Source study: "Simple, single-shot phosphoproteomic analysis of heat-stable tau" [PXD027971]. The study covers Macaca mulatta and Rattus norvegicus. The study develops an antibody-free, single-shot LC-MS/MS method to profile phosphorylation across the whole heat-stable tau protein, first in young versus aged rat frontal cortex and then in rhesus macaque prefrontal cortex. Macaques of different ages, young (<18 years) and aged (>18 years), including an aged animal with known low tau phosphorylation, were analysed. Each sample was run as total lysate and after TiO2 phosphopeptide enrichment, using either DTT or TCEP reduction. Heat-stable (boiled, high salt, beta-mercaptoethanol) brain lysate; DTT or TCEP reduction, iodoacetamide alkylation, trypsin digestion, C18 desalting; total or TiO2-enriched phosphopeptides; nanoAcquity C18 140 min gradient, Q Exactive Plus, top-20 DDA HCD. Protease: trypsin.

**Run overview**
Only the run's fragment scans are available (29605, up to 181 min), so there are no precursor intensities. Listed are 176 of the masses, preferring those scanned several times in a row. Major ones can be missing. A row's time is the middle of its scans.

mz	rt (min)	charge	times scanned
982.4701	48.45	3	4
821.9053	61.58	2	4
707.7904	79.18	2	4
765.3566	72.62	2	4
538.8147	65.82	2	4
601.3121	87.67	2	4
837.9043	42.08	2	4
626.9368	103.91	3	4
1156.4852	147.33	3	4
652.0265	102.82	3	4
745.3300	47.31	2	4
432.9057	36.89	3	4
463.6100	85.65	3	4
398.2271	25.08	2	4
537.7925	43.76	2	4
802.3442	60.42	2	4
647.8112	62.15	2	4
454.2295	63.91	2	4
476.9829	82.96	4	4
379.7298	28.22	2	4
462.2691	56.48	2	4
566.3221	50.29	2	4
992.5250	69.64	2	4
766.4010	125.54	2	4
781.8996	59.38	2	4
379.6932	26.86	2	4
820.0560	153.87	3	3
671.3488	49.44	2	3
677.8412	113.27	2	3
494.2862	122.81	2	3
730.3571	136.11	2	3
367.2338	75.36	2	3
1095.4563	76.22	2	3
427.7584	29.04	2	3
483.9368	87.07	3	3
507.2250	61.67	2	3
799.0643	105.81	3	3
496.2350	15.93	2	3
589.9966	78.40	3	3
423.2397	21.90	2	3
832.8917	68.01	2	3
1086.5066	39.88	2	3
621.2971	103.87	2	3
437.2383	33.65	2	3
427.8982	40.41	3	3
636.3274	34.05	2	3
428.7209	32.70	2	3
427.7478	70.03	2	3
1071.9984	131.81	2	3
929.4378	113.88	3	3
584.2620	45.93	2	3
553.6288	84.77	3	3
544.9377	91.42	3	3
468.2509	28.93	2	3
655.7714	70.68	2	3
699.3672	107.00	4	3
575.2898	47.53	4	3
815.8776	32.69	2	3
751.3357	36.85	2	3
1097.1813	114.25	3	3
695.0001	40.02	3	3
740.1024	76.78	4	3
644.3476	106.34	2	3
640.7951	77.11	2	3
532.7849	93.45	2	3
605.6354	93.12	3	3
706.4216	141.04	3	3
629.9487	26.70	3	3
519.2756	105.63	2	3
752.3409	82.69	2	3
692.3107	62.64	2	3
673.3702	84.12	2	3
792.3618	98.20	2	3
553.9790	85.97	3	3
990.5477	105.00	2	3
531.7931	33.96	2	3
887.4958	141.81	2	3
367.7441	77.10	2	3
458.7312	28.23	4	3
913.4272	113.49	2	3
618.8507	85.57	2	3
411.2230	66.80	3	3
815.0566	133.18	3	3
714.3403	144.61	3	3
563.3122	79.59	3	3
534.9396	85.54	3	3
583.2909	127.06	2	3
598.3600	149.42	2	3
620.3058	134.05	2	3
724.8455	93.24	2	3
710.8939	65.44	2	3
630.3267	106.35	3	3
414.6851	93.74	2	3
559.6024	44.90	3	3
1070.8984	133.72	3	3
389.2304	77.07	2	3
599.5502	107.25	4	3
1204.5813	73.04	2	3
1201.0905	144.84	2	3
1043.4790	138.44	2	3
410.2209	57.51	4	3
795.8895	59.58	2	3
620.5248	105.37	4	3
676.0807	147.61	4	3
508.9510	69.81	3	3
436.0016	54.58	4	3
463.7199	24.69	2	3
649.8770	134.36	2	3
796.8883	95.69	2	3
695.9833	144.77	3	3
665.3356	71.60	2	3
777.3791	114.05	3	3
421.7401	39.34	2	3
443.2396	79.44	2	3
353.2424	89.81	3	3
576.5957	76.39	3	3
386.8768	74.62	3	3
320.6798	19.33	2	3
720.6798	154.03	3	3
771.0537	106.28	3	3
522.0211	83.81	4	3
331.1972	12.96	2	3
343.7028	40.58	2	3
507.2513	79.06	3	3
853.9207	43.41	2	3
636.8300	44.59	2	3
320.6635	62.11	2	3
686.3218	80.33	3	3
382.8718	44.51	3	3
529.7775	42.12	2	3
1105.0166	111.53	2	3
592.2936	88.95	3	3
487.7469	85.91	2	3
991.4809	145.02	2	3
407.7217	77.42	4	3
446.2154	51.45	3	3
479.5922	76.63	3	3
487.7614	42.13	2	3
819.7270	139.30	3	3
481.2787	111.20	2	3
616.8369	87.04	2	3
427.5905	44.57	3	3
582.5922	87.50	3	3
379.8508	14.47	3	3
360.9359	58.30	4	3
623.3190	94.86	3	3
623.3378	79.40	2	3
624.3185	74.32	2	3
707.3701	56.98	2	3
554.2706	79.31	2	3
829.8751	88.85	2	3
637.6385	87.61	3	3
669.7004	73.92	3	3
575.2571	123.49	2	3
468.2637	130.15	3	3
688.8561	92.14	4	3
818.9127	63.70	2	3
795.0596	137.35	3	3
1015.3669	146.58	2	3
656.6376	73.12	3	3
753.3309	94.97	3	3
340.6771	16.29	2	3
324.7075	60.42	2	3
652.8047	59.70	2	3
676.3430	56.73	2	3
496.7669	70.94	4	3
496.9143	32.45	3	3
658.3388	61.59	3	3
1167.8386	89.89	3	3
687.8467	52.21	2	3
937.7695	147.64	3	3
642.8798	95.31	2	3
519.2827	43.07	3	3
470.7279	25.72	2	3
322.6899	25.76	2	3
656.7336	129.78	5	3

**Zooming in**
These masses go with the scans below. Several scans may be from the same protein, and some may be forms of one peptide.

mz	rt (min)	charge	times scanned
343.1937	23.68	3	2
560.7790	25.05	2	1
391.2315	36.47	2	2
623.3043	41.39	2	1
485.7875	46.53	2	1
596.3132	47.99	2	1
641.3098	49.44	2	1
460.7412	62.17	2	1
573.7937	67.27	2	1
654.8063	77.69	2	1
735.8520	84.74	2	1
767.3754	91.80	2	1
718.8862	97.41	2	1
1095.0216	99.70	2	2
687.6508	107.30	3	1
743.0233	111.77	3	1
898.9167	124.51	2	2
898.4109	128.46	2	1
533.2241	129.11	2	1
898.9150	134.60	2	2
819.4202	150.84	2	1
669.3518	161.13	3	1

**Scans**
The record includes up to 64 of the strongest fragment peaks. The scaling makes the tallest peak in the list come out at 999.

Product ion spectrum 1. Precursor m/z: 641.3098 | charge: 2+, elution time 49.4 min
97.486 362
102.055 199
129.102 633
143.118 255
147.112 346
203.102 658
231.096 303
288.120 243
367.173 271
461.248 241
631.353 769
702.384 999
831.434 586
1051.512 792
Explained peaks:
461.248 y4+
631.353 y6+
702.384 y7+
831.434 y8+
1051.512 y10+
231.096 b2+
288.120 b3+
203.102 a2+
102.055 immonium E
Plausible peptides:
1) TEGYEAGLASQR	99%
Protein: Zinc finger protein ZPR1 (ZPR1, F6WX57)

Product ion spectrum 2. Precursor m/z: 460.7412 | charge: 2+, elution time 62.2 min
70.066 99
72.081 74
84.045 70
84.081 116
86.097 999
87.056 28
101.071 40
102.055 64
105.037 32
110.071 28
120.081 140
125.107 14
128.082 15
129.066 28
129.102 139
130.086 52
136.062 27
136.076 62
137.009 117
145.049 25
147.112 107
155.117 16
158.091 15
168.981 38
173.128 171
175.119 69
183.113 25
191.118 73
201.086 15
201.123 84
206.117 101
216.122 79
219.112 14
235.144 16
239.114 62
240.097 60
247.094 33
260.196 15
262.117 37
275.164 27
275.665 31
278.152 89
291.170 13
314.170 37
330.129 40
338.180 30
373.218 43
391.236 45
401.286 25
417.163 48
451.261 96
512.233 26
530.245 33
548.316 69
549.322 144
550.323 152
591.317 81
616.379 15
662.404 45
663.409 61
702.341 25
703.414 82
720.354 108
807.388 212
Explained peaks:
147.112 y1+
278.152 y2+
391.236 y3+
591.317 y5+
720.354 y6+
807.388 y7+
201.123 b2+
530.245 b5+
129.102 y1-H2O+
130.086 y1-NH3+
702.341 y6-H2O+
183.113 b2-H2O+
512.233 b5-H2O+
173.128 a2+
201.086 int(EA)
314.170 int(AEL)
330.129 int(EAE)
417.163 int(SEAE)
84.045 immonium E-H2O
84.081 immonium K-NH3
86.097 immonium L/I
102.055 immonium E
Plausible peptides:
1) LSEAELMK	99%
Protein: Optineurin (OPTN, Q861Q8)

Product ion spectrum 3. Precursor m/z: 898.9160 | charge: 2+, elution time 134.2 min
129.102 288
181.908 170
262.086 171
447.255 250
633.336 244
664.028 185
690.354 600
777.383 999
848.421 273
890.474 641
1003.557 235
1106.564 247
Explained peaks: -
Plausible peptides: unidentified

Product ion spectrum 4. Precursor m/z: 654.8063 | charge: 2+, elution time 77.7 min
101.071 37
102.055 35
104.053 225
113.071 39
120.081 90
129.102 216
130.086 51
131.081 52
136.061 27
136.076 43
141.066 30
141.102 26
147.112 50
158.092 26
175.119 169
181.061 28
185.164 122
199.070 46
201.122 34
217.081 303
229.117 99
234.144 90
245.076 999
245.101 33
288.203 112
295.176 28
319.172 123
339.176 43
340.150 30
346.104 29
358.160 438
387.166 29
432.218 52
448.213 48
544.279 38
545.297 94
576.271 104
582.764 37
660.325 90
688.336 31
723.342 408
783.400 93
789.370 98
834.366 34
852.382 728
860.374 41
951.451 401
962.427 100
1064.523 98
Explained peaks:
175.119 y1+
319.172 y3+
448.213 y4+
576.271 y5+
723.342 y6+
852.382 y7+
951.451 y8+
245.076 b2+
358.160 b3+
158.092 y1-NH3+
834.366 y7-H2O+
340.150 b3-H2O+
217.081 a2+
201.122 int(VE-CO)
229.117 int(VE)
101.071 immonium Q
102.055 immonium E
120.081 immonium F
Plausible peptides:
1) DELVEFQEGSR	99%
Protein: Nuclear distribution protein nudE-like 1 (Ndel1, Q78PB6, Rattus norvegicus)

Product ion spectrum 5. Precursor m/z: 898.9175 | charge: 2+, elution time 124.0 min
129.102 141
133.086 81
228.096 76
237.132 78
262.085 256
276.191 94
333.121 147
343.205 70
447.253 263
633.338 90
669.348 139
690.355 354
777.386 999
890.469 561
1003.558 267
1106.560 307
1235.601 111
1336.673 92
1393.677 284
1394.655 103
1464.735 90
Explained peaks: -
Plausible peptides: unidentified

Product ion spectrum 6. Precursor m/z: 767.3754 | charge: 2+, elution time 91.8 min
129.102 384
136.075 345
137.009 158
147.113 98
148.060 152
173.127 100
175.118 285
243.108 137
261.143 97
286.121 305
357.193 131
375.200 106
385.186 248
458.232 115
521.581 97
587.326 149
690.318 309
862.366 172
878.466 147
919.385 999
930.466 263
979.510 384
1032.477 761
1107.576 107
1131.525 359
Explained peaks:
175.118 y1+
458.232 y4+
690.318 y6+
862.366 y8+
919.385 y9+
1032.477 y10+
1131.525 y11+
286.121 b3-H2O+
385.186 b4-H2O+
Plausible peptides:
1) MATVVLGGDTMGPER	99%
Protein: Male-enhanced antigen 1 (MEA1, A0A5F8A0S3)

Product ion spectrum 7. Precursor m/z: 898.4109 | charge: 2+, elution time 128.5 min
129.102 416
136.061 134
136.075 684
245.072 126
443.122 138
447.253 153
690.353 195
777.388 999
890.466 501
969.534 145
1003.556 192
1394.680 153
Explained peaks: -
Plausible peptides: no peptide assigned

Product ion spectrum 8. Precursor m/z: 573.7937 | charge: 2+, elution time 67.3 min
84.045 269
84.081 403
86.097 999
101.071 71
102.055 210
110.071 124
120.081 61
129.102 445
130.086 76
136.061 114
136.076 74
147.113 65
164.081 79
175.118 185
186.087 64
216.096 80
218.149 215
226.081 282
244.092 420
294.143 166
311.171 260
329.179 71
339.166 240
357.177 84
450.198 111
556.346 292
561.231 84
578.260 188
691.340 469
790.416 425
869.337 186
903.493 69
Explained peaks:
147.113 y1+
218.149 y2+
450.198 y4+
578.260 y5+
691.340 y6+
790.416 y7+
903.493 y8+
244.092 b2+
357.177 b3+
129.102 y1-H2O+
130.086 y1-NH3+
561.231 y5-NH3+
226.081 b2-H2O+
339.166 b3-H2O+
102.055 a1+
216.096 a2+
329.179 a3+
84.045 immonium E-H2O
84.081 immonium K-NH3
86.097 immonium L/I
101.071 immonium Q
Plausible peptides:
1) ENIVIQCEAK	99%
Protein: Neuronal cell adhesion molecule (NRCAM, F6V7H4)

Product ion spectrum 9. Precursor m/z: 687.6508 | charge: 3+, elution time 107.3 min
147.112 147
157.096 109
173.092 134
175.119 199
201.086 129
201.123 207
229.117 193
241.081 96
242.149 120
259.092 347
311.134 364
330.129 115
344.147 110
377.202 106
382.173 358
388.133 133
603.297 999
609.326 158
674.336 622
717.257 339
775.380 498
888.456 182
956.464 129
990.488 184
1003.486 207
Explained peaks:
147.112 y1+
377.202 y3+
603.297 y5+
674.336 y6+
775.380 y7+
888.456 y8+
1003.486 y9+
201.086 b2+
330.129 b3+
717.257 b6+
173.092 a2+
201.123 int(ID-CO)
229.117 int(ID)
241.081 int(EE-H2O)
259.092 int(EE)
344.147 int(DID)
388.133 int(EEE)
Plausible peptides:
1) AEEEEEIDIDLTAPETEK	99%
Protein: Purkinje cell protein 4-like protein 1 (PCP4L1, H9FYP4)

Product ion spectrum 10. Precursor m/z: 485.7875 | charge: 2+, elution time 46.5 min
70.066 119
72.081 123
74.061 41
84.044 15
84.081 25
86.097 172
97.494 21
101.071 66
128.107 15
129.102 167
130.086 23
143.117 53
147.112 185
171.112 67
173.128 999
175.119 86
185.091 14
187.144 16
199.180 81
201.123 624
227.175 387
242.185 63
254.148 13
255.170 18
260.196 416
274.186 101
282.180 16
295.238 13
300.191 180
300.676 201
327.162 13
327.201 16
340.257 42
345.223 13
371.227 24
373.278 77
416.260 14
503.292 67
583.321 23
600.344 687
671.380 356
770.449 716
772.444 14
Explained peaks:
175.119 y1+
345.223 y3+
416.260 y4+
503.292 y5+
600.344 y6+
300.676 y6++
671.380 y7+
770.449 y8+
201.123 b2+
300.191 b3+
371.227 b4+
583.321 y6-NH3+
282.180 b3-H2O+
74.061 a1+
173.128 a2+
143.117 int(VA-CO)
171.112 int(VA)
185.091 int(PS)
70.066 immonium P
72.081 immonium V
Plausible peptides:
1) TVVAPSAVAR	99%
Protein: NADH dehydrogenase [ubiquinone] 1 beta subcomplex subunit 11, mitochondrial (NDUFB11, A0A5F8A6L6)

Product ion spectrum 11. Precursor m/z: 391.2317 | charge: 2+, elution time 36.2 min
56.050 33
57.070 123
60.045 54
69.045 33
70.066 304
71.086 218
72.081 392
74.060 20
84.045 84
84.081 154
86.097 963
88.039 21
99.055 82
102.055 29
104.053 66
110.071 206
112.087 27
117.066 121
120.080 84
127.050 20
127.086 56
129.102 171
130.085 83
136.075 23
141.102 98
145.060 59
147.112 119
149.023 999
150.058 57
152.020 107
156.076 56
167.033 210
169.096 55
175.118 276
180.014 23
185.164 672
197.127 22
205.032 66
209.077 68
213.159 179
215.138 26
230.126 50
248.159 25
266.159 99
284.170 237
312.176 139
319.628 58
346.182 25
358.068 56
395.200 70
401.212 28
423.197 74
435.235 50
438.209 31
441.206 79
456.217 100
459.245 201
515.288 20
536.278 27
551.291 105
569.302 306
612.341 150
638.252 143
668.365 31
Explained peaks:
147.112 y1+
284.170 y2+
456.217 y4+
569.302 y5+
668.365 y6+
213.159 b2+
129.102 y1-H2O+
130.085 y1-NH3+
266.159 y2-H2O+
438.209 y4-H2O+
551.291 y5-H2O+
185.164 a2+
423.197 int(IGDH)
72.081 immonium V
84.081 immonium K-NH3
86.097 immonium L/I
88.039 immonium D
110.071 immonium H
Plausible peptides:
1) LVIGDHK	99%
Protein: Small acidic protein (C14H11orf58, F6W3H8)

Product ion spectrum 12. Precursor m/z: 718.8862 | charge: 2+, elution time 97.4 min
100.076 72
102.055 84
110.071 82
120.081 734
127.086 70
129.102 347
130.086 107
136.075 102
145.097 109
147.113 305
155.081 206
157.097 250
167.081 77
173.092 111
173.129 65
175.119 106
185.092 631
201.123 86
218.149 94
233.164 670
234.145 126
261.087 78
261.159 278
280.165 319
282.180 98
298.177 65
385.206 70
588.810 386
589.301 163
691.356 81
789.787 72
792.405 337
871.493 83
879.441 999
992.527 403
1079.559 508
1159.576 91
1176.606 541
Explained peaks:
147.113 y1+
234.145 y2+
691.356 y6+
792.405 y7+
879.441 y8+
992.527 y9+
1079.559 y10+
1176.606 y11+
588.810 y11++
261.159 b2+
129.102 y1-H2O+
130.086 y1-NH3+
1159.576 y11-NH3+
233.164 a2+
157.097 int(PS-CO)
167.081 int(PS-H2O)
173.129 int(SI-CO)
185.092 int(PS)
201.123 int(SI)
280.165 int(LPS-H2O)
298.177 int(LPS)
385.206 int(PSIS)
102.055 immonium E
120.081 immonium F
Plausible peptides:
1) FLPSISTENTLSK	99%
Protein: Proenkephalin-B (PDYN, F6R267)

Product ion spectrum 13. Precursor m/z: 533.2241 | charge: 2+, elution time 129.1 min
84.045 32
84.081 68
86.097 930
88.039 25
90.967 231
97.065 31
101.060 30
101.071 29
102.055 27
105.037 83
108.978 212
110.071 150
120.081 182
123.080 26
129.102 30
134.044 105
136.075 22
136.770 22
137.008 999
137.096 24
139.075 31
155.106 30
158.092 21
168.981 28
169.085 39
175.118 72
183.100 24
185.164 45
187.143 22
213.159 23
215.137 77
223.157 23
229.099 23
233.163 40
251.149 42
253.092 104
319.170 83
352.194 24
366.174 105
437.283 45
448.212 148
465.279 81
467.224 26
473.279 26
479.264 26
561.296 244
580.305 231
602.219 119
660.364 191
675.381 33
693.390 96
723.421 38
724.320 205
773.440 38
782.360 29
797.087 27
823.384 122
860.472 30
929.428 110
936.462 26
Explained peaks: -
Plausible peptides: no peptide assigned

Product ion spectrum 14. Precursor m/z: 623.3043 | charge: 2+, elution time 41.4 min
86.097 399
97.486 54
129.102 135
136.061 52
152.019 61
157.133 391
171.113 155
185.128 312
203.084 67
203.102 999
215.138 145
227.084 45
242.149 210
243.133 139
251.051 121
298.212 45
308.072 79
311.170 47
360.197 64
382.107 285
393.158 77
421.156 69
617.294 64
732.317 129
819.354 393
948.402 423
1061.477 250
Explained peaks:
360.197 y3+
617.294 y5+
732.317 y6+
819.354 y7+
948.402 y8+
1061.477 y9+
185.128 b2+
298.212 b3+
157.133 a2+
215.138 int(LE-CO)
243.133 int(LE)
86.097 immonium L/I
Plausible peptides:
1) AILESDQEQGR	99%
Protein: Secernin 1 (SCRN1, A0A5F7ZWV4)

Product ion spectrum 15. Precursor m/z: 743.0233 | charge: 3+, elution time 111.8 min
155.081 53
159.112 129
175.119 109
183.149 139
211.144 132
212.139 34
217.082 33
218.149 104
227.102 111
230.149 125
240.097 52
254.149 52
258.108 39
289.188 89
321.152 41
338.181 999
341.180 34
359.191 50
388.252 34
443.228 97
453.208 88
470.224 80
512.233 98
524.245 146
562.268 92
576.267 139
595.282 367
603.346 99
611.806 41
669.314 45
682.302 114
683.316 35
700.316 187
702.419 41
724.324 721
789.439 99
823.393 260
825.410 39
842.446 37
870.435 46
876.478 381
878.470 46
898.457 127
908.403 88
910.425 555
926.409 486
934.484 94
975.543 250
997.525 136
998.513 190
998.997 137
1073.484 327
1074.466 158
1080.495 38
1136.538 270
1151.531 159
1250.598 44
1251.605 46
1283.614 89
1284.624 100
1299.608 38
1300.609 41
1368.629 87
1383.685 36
Explained peaks: -
Plausible peptides: none found

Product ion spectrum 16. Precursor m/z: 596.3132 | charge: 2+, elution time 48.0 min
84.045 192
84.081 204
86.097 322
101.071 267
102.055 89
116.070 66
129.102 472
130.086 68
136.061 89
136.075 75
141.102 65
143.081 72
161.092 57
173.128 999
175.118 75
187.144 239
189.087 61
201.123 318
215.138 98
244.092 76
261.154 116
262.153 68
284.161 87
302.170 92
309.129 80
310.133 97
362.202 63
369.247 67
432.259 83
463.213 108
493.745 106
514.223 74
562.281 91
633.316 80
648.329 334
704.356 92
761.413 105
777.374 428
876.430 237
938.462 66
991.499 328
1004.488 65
Explained peaks:
261.154 y2+
463.213 y4+
562.281 y5+
777.374 y7+
991.499 y9+
201.123 b2+
302.170 b3+
129.102 y1-H2O+
130.086 y1-NH3+
284.161 b3-H2O+
173.128 a2+
187.144 int(TI-CO)
215.138 int(TI)
84.045 immonium Q-NH3
84.081 immonium K-NH3
86.097 immonium L/I
101.071 immonium Q
Plausible peptides:
1) TVTISQVSDNK	99%
Protein: SH3 domain-containing kinase-binding protein 1 (SH3KBP1, F7B4U6)

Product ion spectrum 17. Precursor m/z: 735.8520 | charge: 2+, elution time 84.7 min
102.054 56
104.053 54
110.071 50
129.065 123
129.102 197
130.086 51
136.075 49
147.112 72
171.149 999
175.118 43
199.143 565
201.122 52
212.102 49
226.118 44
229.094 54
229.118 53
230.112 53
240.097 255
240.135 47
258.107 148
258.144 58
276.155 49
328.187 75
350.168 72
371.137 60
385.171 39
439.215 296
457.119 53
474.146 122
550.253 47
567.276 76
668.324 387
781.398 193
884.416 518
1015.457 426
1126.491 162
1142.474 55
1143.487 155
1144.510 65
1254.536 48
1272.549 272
Explained peaks:
147.112 y1+
276.155 y2+
439.215 y3+
567.276 y4+
668.324 y5+
884.416 y7+
1015.457 y8+
1272.549 y10+
199.143 b2+
328.187 b3+
129.102 y1-H2O+
130.086 y1-NH3+
258.144 y2-H2O+
550.253 y4-NH3+
1126.491 y9-NH3+
1254.536 y10-H2O+
171.149 a2+
201.122 int(VE-CO)
212.102 int(TQ-H2O)
229.118 int(VE)
230.112 int(TQ)
240.097 int(EQ-H2O)
258.107 int(EQ)
102.054 immonium E
104.053 immonium M
136.075 immonium Y
Plausible peptides:
1) VVEQMCITQYEK	99%
Protein: Major prion protein (PRNP, P67997)

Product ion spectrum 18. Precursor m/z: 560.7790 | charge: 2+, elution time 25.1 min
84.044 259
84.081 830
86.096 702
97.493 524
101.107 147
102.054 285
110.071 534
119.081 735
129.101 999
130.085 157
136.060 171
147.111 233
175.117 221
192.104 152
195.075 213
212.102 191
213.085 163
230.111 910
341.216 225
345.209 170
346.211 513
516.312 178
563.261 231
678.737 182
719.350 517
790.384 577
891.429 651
Explained peaks:
147.111 y1+
563.261 y5+
719.350 y7+
790.384 y8+
891.429 y9+
230.111 b2+
129.101 y1-H2O+
130.085 y1-NH3+
212.102 b2-H2O+
213.085 b2-NH3+
84.044 immonium E-H2O
84.081 immonium K-NH3
101.107 immonium K
102.054 immonium E
Plausible peptides:
1) TQTAGVEESAK	99%
Protein: G protein-coupled receptor 158 (GPR158, F7H1N3)

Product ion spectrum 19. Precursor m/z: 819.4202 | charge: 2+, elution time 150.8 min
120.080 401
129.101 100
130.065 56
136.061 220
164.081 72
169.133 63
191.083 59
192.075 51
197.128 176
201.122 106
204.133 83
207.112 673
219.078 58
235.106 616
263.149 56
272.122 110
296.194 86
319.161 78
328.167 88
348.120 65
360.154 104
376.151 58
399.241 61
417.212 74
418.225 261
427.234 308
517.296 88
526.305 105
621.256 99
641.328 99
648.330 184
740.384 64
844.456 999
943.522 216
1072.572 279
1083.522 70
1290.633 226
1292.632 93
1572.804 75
Explained peaks: -
Plausible peptides: unidentified

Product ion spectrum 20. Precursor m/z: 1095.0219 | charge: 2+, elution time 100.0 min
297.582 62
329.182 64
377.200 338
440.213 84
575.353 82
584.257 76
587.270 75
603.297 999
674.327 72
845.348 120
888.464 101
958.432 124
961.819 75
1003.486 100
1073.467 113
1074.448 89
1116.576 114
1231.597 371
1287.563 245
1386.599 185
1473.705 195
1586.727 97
Against scan 9, this peptide measures about 128.10 Da heavier. The peaks in common include that scan's y3+, y5+, y6+, y8+ and y9+. Shifted by that mass: that scan's b2+ to 329.182 (b3+ here), b6+ to 845.348 (b7+ here).
Explained peaks:
377.200 y3+
603.297 y5+
674.327 y6+
888.464 y8+
1003.486 y9+
1116.576 y10+
1231.597 y11+
1473.705 y13+
329.182 b3+
587.270 b5+
845.348 b7+
958.432 b8+
1073.467 b9+
1586.727 b14+
440.213 b4-H2O+
Plausible peptides:
1) KAEEEEEIDIDLTAPETEK	99%
Protein: Purkinje cell protein 4-like protein 1 (PCP4L1, H9FYP4)

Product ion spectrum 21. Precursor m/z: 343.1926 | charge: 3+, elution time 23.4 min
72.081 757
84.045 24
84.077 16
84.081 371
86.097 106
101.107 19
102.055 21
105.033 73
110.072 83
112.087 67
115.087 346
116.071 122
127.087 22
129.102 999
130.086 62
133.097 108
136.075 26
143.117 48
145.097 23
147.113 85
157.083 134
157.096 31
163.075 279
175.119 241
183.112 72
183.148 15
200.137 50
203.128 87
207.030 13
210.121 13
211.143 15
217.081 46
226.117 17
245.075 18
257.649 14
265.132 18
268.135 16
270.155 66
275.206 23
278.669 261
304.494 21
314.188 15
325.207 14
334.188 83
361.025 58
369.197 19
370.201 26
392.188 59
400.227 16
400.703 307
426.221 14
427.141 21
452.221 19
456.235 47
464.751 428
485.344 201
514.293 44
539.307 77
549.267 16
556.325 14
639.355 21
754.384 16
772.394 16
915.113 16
Explained peaks: -
Plausible peptides: no confident match

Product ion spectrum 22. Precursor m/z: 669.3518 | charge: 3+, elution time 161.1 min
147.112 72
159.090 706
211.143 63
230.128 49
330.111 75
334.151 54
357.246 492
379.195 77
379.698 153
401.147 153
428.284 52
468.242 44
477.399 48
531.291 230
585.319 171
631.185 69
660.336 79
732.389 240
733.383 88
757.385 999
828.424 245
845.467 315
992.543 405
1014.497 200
Explained peaks: -
Plausible peptides: none found

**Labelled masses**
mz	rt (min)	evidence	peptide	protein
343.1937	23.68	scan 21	unlabelled	-
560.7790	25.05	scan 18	TQTAGVEESAK	GPR158
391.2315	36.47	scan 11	LVIGDHK	C14H11orf58
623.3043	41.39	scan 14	AILESDQEQGR	SCRN1
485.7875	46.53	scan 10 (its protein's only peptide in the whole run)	TVVAPSAVAR	NDUFB11 (rests on one peptide)
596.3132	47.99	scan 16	TVTISQVSDNK	SH3KBP1
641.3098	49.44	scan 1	TEGYEAGLASQR	ZPR1
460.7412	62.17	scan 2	LSEAELMK	OPTN
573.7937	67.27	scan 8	ENIVIQCEAK	NRCAM
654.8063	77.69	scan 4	DELVEFQEGSR	Ndel1
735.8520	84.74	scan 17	VVEQMCITQYEK	PRNP
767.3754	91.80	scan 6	MATVVLGGDTMGPER	MEA1
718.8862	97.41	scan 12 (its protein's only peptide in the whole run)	FLPSISTENTLSK	PDYN (rests on one peptide)
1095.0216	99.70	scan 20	KAEEEEEIDIDLTAPETEK	PCP4L1
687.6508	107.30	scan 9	AEEEEEIDIDLTAPETEK	PCP4L1
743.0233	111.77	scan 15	unlabelled	-
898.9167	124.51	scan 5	unlabelled	-
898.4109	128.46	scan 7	unlabelled	-
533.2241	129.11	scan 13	unlabelled	-
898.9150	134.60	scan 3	unlabelled	-
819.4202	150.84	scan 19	unlabelled	-
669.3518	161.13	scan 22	unlabelled	-

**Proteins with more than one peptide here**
- Scans 9 and 20: 2 peptides of Purkinje cell protein 4-like protein 1 (PCP4L1, H9FYP4). These scans cover residues 29-47 of its 68 residues.